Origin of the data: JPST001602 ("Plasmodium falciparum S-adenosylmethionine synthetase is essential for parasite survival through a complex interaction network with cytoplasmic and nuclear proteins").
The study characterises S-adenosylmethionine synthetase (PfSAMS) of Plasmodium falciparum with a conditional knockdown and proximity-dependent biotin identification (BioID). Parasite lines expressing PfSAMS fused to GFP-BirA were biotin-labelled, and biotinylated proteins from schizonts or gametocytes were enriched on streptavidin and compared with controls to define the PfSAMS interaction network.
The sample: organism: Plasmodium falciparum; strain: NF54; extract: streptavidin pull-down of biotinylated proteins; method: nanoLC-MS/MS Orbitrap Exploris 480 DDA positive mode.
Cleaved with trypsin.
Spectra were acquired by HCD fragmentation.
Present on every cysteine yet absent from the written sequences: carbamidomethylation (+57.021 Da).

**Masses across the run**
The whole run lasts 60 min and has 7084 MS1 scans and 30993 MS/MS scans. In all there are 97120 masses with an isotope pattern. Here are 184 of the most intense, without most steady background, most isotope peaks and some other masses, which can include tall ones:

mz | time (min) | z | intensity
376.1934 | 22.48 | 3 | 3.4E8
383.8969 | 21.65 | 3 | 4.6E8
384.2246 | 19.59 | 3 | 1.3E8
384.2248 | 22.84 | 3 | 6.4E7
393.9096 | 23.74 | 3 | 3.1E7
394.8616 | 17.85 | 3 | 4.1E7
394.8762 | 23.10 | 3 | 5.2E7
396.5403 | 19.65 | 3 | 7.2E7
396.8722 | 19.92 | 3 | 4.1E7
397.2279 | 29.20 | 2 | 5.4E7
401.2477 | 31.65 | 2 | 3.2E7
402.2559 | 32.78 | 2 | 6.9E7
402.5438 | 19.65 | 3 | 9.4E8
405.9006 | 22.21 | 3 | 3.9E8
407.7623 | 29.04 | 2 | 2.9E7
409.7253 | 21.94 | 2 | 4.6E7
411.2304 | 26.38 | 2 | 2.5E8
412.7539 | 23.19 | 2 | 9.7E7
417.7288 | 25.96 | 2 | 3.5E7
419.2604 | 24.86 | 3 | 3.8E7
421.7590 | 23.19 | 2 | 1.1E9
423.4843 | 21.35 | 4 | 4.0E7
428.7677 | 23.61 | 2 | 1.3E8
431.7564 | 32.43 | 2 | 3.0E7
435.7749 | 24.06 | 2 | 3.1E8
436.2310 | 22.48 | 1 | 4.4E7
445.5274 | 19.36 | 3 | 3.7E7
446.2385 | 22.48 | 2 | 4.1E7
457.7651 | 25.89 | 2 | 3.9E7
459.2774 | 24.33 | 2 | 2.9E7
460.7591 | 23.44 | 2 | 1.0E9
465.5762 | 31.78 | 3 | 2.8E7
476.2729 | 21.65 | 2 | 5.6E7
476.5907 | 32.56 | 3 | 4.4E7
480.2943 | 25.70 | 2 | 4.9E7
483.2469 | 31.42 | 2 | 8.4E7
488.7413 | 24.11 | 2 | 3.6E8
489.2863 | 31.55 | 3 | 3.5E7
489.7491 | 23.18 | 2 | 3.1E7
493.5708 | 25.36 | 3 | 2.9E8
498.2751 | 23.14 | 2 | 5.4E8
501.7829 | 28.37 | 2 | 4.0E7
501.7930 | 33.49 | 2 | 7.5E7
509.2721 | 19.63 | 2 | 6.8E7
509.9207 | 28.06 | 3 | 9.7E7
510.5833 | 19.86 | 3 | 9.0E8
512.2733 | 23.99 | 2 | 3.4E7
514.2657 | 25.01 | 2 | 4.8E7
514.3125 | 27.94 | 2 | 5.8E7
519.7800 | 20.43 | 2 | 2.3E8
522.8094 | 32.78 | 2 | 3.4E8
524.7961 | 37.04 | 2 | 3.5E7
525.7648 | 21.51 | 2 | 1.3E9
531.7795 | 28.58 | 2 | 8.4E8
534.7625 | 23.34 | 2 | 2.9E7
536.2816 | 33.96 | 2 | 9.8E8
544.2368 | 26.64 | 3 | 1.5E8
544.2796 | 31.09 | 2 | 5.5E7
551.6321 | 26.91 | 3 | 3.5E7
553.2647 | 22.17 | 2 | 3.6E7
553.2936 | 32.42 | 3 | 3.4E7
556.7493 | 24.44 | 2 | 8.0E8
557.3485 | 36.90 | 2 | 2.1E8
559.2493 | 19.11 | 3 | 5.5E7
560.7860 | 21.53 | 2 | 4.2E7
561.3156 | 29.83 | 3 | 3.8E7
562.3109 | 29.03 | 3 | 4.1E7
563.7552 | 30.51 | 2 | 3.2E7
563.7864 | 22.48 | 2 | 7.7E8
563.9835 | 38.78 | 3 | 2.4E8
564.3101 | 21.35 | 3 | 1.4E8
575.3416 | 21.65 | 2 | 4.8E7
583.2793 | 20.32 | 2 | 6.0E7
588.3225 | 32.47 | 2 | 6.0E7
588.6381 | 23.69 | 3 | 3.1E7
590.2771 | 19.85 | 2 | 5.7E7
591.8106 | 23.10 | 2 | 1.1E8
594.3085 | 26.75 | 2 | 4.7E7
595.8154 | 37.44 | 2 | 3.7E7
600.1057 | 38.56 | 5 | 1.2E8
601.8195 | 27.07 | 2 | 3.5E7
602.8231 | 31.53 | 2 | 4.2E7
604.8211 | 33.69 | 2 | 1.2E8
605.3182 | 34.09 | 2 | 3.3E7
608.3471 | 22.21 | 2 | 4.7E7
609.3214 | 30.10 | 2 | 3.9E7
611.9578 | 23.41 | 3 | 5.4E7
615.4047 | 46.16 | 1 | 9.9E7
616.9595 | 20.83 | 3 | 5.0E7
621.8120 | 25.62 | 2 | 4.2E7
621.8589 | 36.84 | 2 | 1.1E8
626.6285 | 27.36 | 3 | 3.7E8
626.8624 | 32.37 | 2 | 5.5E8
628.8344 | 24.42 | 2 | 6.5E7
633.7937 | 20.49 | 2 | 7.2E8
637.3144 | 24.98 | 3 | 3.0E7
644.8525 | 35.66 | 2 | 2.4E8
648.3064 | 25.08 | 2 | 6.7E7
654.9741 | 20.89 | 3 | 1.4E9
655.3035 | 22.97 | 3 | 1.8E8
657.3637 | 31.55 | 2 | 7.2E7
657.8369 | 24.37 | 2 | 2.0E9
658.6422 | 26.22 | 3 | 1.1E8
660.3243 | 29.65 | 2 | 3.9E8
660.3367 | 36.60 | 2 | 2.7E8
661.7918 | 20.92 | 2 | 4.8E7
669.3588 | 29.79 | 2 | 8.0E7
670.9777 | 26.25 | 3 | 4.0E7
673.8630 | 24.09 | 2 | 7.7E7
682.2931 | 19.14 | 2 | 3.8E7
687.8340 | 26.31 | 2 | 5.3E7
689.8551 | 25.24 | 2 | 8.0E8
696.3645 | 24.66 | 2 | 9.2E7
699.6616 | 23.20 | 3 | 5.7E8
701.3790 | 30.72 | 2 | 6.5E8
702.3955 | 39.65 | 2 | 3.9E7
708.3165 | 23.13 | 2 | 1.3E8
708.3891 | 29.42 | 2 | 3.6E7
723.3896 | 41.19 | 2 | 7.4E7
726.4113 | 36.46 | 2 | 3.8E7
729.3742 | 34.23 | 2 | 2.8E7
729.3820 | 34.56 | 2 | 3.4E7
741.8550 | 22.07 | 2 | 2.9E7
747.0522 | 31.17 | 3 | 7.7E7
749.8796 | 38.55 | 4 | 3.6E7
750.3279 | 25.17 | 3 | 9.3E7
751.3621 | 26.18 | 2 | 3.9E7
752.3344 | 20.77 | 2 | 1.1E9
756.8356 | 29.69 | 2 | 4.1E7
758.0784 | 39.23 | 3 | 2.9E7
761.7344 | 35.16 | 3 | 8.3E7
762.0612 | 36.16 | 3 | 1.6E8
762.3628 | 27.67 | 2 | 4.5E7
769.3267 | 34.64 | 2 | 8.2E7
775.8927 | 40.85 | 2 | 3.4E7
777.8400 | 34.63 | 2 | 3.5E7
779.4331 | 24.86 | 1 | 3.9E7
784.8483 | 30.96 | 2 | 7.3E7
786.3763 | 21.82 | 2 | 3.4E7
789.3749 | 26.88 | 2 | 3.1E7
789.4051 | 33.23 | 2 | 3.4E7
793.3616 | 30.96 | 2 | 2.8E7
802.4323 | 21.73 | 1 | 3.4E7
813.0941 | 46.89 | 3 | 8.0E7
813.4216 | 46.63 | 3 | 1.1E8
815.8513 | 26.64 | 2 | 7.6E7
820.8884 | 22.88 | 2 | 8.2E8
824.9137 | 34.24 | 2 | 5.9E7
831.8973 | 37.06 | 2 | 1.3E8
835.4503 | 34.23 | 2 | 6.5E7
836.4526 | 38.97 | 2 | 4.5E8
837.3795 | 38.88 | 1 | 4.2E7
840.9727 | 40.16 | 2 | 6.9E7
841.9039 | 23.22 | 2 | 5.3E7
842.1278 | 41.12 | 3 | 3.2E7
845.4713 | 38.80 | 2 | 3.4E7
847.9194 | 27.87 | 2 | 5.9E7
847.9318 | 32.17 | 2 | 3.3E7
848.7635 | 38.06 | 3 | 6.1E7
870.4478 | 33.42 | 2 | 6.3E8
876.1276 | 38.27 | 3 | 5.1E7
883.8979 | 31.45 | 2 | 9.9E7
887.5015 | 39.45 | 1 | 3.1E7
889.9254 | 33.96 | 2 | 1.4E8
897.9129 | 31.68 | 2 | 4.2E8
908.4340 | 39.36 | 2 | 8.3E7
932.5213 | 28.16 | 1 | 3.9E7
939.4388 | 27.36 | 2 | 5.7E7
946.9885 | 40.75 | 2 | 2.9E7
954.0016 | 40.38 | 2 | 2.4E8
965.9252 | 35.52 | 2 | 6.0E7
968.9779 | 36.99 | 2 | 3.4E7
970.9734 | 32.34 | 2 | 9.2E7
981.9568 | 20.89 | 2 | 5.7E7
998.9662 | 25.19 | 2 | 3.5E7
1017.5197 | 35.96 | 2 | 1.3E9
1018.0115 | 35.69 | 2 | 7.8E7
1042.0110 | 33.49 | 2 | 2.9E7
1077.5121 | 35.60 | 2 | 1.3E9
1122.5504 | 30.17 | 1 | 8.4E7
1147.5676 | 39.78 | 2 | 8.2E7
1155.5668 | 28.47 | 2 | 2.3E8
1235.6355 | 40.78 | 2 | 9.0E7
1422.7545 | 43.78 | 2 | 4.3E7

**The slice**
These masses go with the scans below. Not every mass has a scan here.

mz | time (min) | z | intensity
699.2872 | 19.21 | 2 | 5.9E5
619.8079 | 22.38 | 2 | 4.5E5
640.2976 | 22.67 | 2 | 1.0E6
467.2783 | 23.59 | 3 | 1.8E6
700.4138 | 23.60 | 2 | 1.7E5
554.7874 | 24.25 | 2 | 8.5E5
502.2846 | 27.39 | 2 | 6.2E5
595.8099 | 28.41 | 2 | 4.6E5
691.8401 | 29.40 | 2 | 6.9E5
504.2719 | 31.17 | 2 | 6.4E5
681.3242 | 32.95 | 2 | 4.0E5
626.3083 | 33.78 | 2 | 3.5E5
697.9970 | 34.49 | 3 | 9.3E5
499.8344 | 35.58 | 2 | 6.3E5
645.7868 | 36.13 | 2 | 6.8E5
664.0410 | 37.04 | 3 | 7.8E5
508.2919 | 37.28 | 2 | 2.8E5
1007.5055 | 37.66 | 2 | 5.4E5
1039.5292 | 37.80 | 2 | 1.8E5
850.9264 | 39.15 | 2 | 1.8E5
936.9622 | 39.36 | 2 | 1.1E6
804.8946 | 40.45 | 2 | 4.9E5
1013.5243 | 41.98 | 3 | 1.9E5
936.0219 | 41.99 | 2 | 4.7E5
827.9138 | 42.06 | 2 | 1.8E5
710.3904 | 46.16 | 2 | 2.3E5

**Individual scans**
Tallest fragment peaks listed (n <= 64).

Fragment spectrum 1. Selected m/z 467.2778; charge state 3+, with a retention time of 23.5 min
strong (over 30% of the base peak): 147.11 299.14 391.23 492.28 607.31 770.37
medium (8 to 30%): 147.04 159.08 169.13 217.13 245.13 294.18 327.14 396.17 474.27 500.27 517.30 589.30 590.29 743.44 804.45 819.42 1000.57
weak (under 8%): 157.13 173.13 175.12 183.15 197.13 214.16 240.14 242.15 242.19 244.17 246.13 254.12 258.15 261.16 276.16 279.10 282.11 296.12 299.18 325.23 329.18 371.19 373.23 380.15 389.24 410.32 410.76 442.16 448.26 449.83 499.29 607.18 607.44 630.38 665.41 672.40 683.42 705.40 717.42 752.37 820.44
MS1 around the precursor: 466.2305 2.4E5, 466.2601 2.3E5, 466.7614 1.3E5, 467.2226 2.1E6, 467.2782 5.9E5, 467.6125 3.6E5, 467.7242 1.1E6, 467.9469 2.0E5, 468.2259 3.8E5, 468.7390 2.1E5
Peaks accounted for: 147.11 (y1); 159.08 (b2); 244.17 (a3); 258.15 (y2-H2O); 325.23 (internal KPV); 329.18 (internal SIQ); 371.19 (internal QIE); 389.24 (y3); 499.29 (y4-H2O); 500.27 (y4-NH3); 517.30 (y4); 630.38 (y5); 665.41 (b7-H2O); 717.42 (y6); 804.45 (y7); 1000.57 (y9)
Match: SAIKPVSSIQIEK
Conf.: 0.99
Further peaks fit a co-eluting peptide: YYDTPFK, 2+, precursor 467.22. Ions: 294.18 (y2); 327.14 (b2); 391.23 (y3); 442.16 (b3); 492.28 (y4); 607.31 (y5); 770.37 (y6)

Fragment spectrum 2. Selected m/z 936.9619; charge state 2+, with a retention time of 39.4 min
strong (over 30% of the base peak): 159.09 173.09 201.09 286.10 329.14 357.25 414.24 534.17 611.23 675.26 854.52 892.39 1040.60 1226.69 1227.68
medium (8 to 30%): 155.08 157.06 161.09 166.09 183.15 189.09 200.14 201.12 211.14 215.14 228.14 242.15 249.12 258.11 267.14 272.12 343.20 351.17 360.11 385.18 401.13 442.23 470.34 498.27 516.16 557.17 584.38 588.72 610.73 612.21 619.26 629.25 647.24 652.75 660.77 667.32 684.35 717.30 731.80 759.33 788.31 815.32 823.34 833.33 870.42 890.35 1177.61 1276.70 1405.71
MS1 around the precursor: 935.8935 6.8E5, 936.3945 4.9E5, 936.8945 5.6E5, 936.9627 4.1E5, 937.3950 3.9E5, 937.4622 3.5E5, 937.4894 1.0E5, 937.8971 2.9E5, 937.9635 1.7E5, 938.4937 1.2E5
Peaks accounted for: 157.06 (b2-H2O); 159.09 (immonium W); 286.10 (b3-H2O); 357.25 (y3); 360.11 (internal EDD); 401.13 (b4-H2O); 470.34 (y4); 516.16 (b5-H2O); 534.17 (b5); 584.38 (y5); 629.25 (b6-H2O); 815.32 (b7-H2O); 833.33 (b7); 854.52 (y8); 1040.60 (y9); 1226.69 (y10)
Match: SSEDDIWWGNVNIPIK
Conf.: 0.90

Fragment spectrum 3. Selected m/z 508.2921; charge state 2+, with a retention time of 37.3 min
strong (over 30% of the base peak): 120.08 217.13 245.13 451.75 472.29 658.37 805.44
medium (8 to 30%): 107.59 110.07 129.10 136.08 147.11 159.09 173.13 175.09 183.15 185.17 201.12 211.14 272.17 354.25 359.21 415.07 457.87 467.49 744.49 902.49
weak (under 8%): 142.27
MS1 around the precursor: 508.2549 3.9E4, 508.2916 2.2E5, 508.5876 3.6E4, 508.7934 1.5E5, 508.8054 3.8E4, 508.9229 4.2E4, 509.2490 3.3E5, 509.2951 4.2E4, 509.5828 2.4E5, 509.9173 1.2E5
Peaks accounted for: 120.08 (immonium F); 159.09 (immonium W); 173.13 (internal LS-CO); 183.15 (a2); 201.12 (internal LS); 211.14 (b2); 217.13 (internal PF-CO); 245.13 (internal PF); 272.17 (y2); 359.21 (y3); 451.75 (y7²⁺); 472.29 (y4); 658.37 (y5); 805.44 (y6); 902.49 (y7)
Match: LPFWLSPR
Conf.: 0.99

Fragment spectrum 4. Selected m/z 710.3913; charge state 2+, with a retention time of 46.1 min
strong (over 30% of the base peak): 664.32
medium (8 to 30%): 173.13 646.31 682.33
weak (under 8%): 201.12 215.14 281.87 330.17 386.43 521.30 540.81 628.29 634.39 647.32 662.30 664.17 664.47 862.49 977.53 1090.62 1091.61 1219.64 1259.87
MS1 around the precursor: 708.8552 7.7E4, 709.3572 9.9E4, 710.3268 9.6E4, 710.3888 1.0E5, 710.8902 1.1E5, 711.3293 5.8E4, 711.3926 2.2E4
Peaks accounted for: 173.13 (a2); 201.12 (b2); 330.17 (b3); 521.30 (y4); 634.39 (y5); 862.49 (y7); 977.53 (y8); 1090.62 (y9); 1219.64 (y10)
Match: SIEIDDIINIFK
Conf.: 0.99

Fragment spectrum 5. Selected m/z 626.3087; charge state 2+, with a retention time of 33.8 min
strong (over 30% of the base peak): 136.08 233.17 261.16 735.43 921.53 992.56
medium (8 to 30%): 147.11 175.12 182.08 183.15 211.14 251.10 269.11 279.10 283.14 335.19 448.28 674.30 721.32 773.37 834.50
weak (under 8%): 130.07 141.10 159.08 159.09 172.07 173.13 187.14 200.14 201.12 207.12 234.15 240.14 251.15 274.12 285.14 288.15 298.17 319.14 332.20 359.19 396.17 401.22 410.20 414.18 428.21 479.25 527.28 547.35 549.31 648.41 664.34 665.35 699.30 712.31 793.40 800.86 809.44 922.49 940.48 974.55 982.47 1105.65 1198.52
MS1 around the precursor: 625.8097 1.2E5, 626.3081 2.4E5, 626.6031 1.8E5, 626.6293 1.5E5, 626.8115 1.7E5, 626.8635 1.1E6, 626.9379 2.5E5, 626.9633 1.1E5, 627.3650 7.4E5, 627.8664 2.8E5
Peaks accounted for: 136.08 (immonium Y); 182.08 (y1); 251.10 (y2-H2O); 269.11 (y2); 285.14 (b2); 396.17 (b3-H2O); 414.18 (b3); 479.25 (y4); 674.30 (b5); 773.37 (b6)
Match: HFEPYVPISY
Conf.: 0.85

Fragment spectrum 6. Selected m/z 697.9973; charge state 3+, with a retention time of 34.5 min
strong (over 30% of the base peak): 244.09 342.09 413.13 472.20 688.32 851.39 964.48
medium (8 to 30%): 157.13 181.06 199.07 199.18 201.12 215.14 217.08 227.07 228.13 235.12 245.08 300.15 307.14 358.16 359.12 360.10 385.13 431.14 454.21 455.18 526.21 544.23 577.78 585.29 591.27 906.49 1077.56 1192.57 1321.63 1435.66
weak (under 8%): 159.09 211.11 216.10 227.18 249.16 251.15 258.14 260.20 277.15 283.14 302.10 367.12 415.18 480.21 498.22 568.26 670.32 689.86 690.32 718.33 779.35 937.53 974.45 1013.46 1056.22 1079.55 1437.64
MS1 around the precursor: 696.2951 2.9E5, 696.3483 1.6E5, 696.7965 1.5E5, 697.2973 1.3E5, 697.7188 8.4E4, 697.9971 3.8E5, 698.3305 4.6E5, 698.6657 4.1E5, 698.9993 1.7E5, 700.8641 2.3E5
Peaks accounted for: 199.18 (internal LI-CO); 216.10 (internal NE-CO); 217.08 (a2); 227.07 (b2-H2O); 227.18 (internal LI); 228.13 (internal IN); 235.12 (internal PH); 244.09 (internal NE); 245.08 (b2); 249.16 (internal IY-CO); 277.15 (internal IY); 300.15 (internal DAL); 302.10 (internal DDA); 307.14 (y2); 342.09 (b3-H2O); 358.16 (internal EDI); 359.12 (internal NED); 360.10 (b3); 413.13 (b4-H2O); 415.18 (internal DDAL); 431.14 (b4); 454.21 (y3); 472.20 (internal INED); 526.21 (b5-H2O); 544.23 (b5); 591.27 (y4); 688.32 (y5); 718.33 (y11²⁺); 851.39 (y6); 964.48 (y7); 1077.56 (y8); 1192.57 (y9); 1321.63 (y10); 1435.66 (y11)
Match: EDDALINEDIIYPHFCK
Conf.: 0.99

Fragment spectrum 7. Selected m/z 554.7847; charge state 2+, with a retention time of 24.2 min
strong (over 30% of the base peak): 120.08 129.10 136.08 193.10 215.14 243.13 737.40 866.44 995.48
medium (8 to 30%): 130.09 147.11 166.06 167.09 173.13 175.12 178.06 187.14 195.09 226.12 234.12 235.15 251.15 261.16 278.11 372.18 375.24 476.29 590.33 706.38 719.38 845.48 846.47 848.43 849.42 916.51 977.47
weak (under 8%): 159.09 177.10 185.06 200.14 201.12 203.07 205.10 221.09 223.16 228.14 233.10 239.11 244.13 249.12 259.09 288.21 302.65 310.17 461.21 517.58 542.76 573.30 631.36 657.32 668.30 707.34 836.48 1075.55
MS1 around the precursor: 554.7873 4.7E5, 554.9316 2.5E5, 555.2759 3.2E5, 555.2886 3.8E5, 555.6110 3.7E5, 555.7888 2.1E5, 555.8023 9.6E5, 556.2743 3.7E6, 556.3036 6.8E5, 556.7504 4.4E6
Peaks accounted for: 120.08 (immonium F); 173.13 (internal SI-CO); 175.12 (y1); 201.12 (internal SI); 215.14 (a2); 243.13 (b2); 259.09 (internal EE); 288.21 (y2); 372.18 (b3); 375.24 (y3); 476.29 (y4); 573.30 (y5-NH3); 590.33 (y5); 737.40 (y6); 848.43 (y7-H2O); 849.42 (y7-NH3); 866.44 (y7); 977.47 (y8-H2O); 995.48 (y8)
Match: LEEFNTSIR
Conf.: 0.99

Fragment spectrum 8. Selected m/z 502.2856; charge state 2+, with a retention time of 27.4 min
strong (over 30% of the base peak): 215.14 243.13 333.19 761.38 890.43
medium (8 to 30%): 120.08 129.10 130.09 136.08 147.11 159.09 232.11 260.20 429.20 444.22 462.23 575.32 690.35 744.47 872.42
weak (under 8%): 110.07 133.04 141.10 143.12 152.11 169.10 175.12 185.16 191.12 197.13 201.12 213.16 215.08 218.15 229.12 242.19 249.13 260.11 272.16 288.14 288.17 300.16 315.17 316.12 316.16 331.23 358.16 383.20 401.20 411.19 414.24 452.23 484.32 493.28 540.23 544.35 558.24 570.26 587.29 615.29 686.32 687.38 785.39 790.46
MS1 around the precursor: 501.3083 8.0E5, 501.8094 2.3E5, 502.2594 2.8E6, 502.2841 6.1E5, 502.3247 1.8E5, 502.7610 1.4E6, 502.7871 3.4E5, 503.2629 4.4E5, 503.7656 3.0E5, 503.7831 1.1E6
Peaks accounted for: 129.10 (y1-H2O); 130.09 (y1-NH3); 133.04 (a1); 147.11 (y1); 201.12 (y2-NH3); 218.15 (y2); 232.11 (a2); 260.11 (b2); 331.23 (y3); 493.28 (p-H2O²⁺); 544.35 (y5); 744.47 (y7)
Match: CVSINVLAK
Conf.: 0.90

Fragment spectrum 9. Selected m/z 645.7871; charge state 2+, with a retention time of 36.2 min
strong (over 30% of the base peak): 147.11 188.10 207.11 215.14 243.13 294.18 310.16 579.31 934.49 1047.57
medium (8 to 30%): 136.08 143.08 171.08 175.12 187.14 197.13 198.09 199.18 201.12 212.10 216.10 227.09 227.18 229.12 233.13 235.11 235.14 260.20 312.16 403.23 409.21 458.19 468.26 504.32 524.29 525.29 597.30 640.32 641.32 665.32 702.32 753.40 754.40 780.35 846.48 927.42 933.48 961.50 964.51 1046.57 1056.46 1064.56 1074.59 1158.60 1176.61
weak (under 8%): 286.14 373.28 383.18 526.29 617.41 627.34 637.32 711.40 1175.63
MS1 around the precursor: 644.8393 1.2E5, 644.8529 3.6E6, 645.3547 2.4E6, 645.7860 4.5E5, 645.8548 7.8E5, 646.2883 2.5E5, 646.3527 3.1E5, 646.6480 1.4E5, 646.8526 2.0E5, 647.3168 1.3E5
Peaks accounted for: 175.12 (y1); 207.11 (a2); 235.11 (b2); 403.23 (y3); 665.32 (y5); 780.35 (y6); 927.42 (y7); 1056.46 (y8)
Match: SFEFDFDIDR
Conf.: 0.90

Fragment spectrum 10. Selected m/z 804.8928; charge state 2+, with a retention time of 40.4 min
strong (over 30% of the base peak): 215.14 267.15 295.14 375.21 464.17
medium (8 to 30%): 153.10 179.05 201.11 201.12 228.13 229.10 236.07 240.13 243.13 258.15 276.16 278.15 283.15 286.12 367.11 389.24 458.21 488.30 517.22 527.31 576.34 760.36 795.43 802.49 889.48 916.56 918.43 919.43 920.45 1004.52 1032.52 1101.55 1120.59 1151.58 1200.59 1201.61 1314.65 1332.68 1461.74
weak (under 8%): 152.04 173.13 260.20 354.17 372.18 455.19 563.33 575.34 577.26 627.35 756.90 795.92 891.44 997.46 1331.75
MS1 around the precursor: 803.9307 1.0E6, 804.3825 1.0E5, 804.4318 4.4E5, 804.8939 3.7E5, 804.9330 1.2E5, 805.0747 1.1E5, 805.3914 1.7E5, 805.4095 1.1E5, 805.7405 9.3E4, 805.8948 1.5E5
Peaks accounted for: 267.15 (a2); 278.15 (y2); 295.14 (b2); 375.21 (y3); 458.21 (b3); 488.30 (y4); 889.48 (y8); 1004.52 (y9); 1151.58 (y10); 1314.65 (y11)
Match: FFYFDSSNIIPMK
Conf.: 0.99

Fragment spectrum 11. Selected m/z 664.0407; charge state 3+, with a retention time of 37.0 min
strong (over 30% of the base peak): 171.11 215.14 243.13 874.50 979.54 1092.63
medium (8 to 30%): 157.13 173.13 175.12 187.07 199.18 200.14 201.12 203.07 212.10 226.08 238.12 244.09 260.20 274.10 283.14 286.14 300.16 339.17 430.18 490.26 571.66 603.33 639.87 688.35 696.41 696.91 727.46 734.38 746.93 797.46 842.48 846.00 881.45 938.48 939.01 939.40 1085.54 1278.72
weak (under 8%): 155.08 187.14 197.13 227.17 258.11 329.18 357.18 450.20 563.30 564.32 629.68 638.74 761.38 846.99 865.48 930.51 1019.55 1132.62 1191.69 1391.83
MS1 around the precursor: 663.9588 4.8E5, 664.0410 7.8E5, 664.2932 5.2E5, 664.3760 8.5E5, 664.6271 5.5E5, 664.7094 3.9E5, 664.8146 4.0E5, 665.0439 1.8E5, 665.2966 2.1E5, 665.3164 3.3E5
Peaks accounted for: 155.08 (internal GP); 173.13 (internal LS-CO); 187.07 (internal EG); 187.14 (y3²⁺); 201.12 (internal LS); 215.14 (a2); 243.13 (b2); 260.20 (y2); 300.16 (b3); 357.18 (internal GPTT); 564.32 (y13³⁺); 639.87 (y9²⁺); 696.41 (y10²⁺); 696.91 (y10²⁺ 13C); 727.46 (y4); 746.93 (y11²⁺); 797.46 (y12²⁺); 842.48 (y5); 865.48 (y14-H2O²⁺); 874.50 (y14²⁺); 930.51 (y15-NH3²⁺); 939.01 (y15²⁺); 979.54 (y6); 1092.63 (y7); 1191.69 (y8); 1278.72 (y9); 1391.83 (y10)
Match: LEGPTTLSVLHDK(+226.08)ILK
Conf.: 0.75
Not ruled out: LEGPTTLSVLHDKILK(+226.08), probability 0.10
The doubt is over which residue is modified.

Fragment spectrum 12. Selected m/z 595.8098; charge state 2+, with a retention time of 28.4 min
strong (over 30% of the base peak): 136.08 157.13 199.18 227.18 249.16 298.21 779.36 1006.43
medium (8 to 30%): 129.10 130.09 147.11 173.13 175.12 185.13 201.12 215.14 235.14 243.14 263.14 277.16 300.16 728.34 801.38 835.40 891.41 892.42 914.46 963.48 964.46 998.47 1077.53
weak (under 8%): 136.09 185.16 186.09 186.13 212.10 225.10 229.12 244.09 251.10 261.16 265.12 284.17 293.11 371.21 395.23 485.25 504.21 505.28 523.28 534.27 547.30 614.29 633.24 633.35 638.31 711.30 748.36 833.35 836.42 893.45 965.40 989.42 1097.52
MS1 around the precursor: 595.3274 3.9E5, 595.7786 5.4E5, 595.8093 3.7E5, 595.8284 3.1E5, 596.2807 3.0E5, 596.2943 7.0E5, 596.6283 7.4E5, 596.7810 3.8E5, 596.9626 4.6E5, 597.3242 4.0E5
Peaks accounted for: 129.10 (y1-H2O); 130.09 (y1-NH3); 136.08 (immonium Y); 147.11 (y1); 249.16 (a2); 277.16 (b2); 395.23 (y3); 505.28 (y4-H2O); 523.28 (y4); 638.31 (y5); 779.36 (b6-NH3); 801.38 (y6); 914.46 (y7); 1077.53 (y8)
Match: IYIYDQTFK
Conf.: 0.99

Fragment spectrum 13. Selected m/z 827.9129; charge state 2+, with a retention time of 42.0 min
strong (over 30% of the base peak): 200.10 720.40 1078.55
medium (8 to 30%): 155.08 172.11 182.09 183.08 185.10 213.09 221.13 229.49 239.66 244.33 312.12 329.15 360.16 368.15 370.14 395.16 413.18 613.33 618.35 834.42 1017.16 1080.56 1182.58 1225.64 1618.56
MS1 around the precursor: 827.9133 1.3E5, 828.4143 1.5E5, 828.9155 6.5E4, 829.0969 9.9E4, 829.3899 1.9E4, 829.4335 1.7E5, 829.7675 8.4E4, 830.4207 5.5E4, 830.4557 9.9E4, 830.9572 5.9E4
Peaks accounted for: 172.11 (a2); 182.09 (b2-H2O); 183.08 (b2-NH3); 200.10 (b2); 312.12 (b3-NH3); 329.15 (b3); 720.40 (y6); 834.42 (y7); 1078.55 (y9); 1225.64 (y10)
Match: QAETFPFNPFDLTK
Conf.: 0.90

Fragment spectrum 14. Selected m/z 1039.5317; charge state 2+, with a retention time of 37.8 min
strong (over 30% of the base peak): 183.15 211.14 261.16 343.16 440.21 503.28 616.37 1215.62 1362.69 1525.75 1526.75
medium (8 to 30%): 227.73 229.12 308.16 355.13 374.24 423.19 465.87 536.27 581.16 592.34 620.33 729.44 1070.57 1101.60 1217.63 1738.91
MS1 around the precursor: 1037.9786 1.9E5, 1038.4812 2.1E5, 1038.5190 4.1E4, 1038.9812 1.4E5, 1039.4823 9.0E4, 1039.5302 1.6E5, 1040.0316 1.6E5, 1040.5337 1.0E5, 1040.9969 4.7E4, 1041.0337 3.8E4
Peaks accounted for: 183.15 (internal PL-CO); 211.14 (internal PL); 229.12 (b2); 261.16 (y2); 343.16 (b3); 374.24 (y3); 423.19 (b4-NH3); 440.21 (b4); 503.28 (y4); 536.27 (b5-NH3); 616.37 (y5); 729.44 (y6); 1101.60 (y9); 1215.62 (y10); 1362.69 (y11); 1525.75 (y12); 1526.75 (y12 13C)
Match: LDNPLYFNQDEIIELNK
Conf.: 0.99

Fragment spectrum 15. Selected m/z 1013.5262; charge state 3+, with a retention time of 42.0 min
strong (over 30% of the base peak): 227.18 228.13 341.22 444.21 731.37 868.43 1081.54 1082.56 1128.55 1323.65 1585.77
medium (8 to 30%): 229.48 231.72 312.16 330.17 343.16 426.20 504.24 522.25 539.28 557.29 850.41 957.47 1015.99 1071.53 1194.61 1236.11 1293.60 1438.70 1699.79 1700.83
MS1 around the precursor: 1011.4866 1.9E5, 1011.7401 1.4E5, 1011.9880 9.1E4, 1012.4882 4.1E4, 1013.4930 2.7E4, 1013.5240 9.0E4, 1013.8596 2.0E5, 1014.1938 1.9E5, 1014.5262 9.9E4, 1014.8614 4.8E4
Peaks accounted for: 227.18 (b2); 228.13 (internal IN); 312.16 (internal LDT-H2O); 330.17 (internal LDT); 341.22 (b3); 343.16 (internal NLD); 426.20 (y7-NH3²⁺); 444.21 (internal NLDT); 504.24 (y4); 731.37 (y6); 850.41 (y14²⁺); 868.43 (y7); 957.47 (y16²⁺); 1071.53 (y18²⁺); 1081.54 (y9); 1128.55 (y19²⁺); 1194.61 (y10); 1438.70 (y12); 1585.77 (y13); 1699.79 (y14)
Match: LINLDTINLDTLNFDEINVHNINNEK
Conf.: 0.99

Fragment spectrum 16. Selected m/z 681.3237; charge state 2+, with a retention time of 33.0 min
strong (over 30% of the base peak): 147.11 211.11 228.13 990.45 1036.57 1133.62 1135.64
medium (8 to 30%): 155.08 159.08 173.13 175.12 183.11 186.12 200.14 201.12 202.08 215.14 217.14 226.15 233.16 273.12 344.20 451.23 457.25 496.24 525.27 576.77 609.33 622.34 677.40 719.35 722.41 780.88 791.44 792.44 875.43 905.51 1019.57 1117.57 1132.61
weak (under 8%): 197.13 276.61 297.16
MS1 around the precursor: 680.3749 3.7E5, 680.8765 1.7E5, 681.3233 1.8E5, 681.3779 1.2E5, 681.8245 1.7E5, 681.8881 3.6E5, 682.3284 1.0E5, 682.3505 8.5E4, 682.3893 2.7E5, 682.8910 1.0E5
Peaks accounted for: 147.11 (y1); 159.08 (b2); 273.12 (b3); 457.25 (y3); 719.35 (y5); 875.43 (y7); 990.45 (y8)
Match: ASNVDGVFDFYK
Conf.: 0.99

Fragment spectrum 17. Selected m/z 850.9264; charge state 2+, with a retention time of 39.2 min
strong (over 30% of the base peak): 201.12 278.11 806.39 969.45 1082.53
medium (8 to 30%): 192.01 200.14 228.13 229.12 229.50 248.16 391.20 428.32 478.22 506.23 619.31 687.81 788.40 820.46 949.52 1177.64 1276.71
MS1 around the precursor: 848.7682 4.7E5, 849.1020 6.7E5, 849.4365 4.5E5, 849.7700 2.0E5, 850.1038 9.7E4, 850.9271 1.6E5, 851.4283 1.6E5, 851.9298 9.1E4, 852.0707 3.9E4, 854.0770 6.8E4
Peaks accounted for: 200.14 (internal NL-CO); 201.12 (a2); 228.13 (internal NL); 229.12 (b2); 248.16 (y2); 278.11 (internal YN); 391.20 (internal LYN); 478.22 (y4); 506.23 (b4); 619.31 (b5); 806.39 (y7); 969.45 (y8); 1082.53 (y9)
Match: DLYNLLYTNLDDTK
Conf.: 0.99

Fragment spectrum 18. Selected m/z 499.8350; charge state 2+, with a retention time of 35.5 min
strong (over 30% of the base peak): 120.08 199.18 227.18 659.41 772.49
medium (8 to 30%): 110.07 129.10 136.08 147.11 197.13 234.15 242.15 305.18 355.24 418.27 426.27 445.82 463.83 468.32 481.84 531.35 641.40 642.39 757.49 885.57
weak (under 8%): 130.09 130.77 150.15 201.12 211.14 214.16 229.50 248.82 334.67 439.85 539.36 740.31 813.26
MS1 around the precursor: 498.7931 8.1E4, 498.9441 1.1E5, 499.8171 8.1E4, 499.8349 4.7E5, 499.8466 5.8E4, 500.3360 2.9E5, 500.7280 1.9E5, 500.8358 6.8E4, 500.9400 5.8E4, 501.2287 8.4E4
Peaks accounted for: 129.10 (y1-H2O); 130.09 (y1-NH3); 147.11 (y1); 199.18 (a2); 201.12 (y4-NH3²⁺); 214.16 (internal IQ-CO); 227.18 (b2); 234.15 (y2); 242.15 (internal IQ); 305.18 (y3); 355.24 (internal LIQ); 418.27 (y4); 426.27 (internal QLLA); 468.32 (b4); 531.35 (y5); 641.40 (y6-H2O); 642.39 (y6-NH3); 659.41 (y6); 772.49 (y7); 885.57 (y8)
Match: ILIQLLASK
Conf.: 0.99

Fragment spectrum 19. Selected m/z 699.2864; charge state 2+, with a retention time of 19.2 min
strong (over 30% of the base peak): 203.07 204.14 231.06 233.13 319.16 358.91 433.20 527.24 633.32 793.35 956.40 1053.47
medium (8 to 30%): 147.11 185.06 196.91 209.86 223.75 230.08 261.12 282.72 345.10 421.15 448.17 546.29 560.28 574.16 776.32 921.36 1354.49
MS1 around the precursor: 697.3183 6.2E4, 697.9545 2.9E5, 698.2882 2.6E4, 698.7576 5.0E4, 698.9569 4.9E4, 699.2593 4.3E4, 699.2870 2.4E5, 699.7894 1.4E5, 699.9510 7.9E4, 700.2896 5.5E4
Peaks accounted for: 147.11 (y1); 203.07 (a2); 204.14 (y2); 230.08 (internal DN); 231.06 (b2); 233.13 (internal PY-CO); 261.12 (internal PY); 319.16 (y3); 345.10 (b3); 421.15 (internal PYC); 433.20 (y4); 527.24 (y9²⁺); 546.29 (y5); 633.32 (y6); 776.32 (y7-NH3); 793.35 (y7); 1053.47 (y9)
Match: DDNPYCSINDGK
Conf.: 0.99

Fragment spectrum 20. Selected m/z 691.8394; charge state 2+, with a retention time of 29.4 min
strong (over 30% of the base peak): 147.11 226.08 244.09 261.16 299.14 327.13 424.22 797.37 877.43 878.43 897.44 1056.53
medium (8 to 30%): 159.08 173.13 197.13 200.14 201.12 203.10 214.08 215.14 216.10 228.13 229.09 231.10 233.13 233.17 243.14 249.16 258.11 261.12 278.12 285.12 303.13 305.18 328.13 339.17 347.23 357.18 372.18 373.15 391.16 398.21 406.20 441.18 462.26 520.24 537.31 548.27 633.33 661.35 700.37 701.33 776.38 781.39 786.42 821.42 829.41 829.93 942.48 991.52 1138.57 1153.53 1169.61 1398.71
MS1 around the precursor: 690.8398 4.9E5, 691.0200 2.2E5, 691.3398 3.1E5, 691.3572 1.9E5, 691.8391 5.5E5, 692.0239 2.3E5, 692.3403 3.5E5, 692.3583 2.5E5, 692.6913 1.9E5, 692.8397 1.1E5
Peaks accounted for: 147.11 (y1); 261.16 (y2); 299.14 (a2); 327.13 (b2); 339.17 (internal NLE-H2O); 357.18 (internal NLE); 406.20 (y6-H2O²⁺); 424.22 (y3); 441.18 (b3); 520.24 (internal YNLE); 537.31 (y4); 700.37 (y5); 829.41 (y6); 942.48 (y7); 1056.53 (y8)
Match: YYNLEYIYNK
Conf.: 0.99

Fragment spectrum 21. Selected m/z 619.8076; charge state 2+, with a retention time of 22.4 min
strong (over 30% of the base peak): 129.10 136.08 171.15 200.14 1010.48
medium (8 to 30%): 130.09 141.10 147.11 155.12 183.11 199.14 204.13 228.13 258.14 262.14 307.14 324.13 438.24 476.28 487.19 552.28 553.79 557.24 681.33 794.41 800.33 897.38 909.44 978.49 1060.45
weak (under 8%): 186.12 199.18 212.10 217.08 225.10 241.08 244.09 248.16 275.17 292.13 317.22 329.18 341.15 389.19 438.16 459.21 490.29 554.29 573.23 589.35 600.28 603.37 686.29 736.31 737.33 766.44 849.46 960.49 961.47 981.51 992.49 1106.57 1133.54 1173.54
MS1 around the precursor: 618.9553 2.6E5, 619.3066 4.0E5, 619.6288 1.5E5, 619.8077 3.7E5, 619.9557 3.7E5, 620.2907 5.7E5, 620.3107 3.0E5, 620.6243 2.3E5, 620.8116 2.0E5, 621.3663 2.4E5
Peaks accounted for: 129.10 (y1-H2O); 130.09 (y1-NH3); 136.08 (immonium Y); 147.11 (y1); 262.14 (y2); 476.28 (y4); 487.19 (b5); 589.35 (y5)
Match: GSNNNYLTIDK
Conf.: 0.90
Further peaks fit a co-eluting peptide: NITDIENYQK, 2+, precursor 619.31. Ions: 228.13 (b2); 275.17 (y2); 329.18 (b3); 438.24 (y3); 552.28 (y4); 681.33 (y5); 794.41 (y6); 909.44 (y7); 1010.48 (y8)

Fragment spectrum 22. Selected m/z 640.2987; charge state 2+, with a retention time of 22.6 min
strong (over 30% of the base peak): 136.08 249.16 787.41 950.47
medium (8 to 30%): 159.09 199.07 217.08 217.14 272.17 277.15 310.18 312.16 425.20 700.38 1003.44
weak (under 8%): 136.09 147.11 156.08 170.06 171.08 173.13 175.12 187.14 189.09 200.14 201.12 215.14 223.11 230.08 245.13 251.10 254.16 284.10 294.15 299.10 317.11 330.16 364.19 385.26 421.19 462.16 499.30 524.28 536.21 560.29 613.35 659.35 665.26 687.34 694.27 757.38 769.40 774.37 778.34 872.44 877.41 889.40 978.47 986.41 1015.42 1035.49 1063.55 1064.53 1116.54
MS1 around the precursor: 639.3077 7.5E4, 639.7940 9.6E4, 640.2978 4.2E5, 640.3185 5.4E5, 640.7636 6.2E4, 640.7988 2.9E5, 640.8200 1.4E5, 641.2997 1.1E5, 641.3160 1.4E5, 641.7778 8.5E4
Peaks accounted for: 136.08 (immonium Y); 147.11 (y1); 223.11 (internal SY-CO); 230.08 (internal ND); 249.16 (a2); 251.10 (internal SY); 277.15 (b2); 299.10 (internal NDS-H2O); 310.18 (y2); 317.11 (internal NDS); 425.20 (y3); 524.28 (y4); 687.34 (y5); 774.37 (y6); 889.40 (y7); 986.41 (y8-NH3); 1003.44 (y8); 1116.54 (y9)
Match: YINDSYVDYK
Conf.: 0.99

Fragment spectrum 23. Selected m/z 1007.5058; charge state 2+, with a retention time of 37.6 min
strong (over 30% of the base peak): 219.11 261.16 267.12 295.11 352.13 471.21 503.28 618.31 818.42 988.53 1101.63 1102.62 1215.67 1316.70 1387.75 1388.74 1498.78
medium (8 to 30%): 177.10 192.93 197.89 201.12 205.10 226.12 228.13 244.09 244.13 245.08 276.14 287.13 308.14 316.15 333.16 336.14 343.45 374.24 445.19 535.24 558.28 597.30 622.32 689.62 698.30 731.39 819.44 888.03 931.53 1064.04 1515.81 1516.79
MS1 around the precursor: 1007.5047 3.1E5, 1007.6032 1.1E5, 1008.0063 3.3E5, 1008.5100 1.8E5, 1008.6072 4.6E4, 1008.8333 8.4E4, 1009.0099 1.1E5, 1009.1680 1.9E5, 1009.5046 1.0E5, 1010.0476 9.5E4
Peaks accounted for: 177.10 (internal GF-CO); 201.12 (internal IS); 205.10 (internal GF); 228.13 (internal NL); 244.13 (y2-NH3); 245.08 (internal DE); 261.16 (y2); 267.12 (a2); 276.14 (internal FQ); 295.11 (b2); 316.15 (internal SID); 333.16 (internal GFQ); 336.14 (internal MGF); 352.13 (b3); 374.24 (y3); 445.19 (internal SIDE); 503.28 (y4); 618.31 (y5); 698.30 (b6); 731.39 (y6); 818.42 (y7); 931.53 (y8); 988.53 (y9); 1101.63 (y10); 1215.67 (y11); 1316.70 (y12); 1387.75 (y13); 1498.78 (y14-NH3); 1515.81 (y14)
Match: YMGFQATNLGISIDEINK
Conf.: 0.99

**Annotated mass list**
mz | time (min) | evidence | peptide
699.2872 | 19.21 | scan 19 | DDNPYCSINDGK
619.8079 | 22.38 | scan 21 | GSNNNYLTIDK
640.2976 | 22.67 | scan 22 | YINDSYVDYK
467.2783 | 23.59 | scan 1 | SAIKPVSSIQIEK
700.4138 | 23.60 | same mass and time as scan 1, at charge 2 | SAIKPVSSIQIEK
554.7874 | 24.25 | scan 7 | LEEFNTSIR
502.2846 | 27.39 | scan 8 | CVSINVLAK
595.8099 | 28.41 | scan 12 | IYIYDQTFK
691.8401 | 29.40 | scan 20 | YYNLEYIYNK
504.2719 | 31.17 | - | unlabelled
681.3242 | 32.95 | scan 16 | ASNVDGVFDFYK
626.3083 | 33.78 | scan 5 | HFEPYVPISY
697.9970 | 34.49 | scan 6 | EDDALINEDIIYPHFCK
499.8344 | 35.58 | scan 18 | ILIQLLASK
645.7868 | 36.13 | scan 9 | SFEFDFDIDR
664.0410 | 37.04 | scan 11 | LEGPTTLSVLHDK(+226.08)ILK (site uncertain)
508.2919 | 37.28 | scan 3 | LPFWLSPR
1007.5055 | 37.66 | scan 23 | YMGFQATNLGISIDEINK
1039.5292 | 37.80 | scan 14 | LDNPLYFNQDEIIELNK
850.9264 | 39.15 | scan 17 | DLYNLLYTNLDDTK
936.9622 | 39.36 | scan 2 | SSEDDIWWGNVNIPIK
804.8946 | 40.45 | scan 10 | FFYFDSSNIIPMK
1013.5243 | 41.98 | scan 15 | LINLDTINLDTLNFDEINVHNINNEK
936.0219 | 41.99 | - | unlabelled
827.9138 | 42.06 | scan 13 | QAETFPFNPFDLTK
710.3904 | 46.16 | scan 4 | SIEIDDIINIFK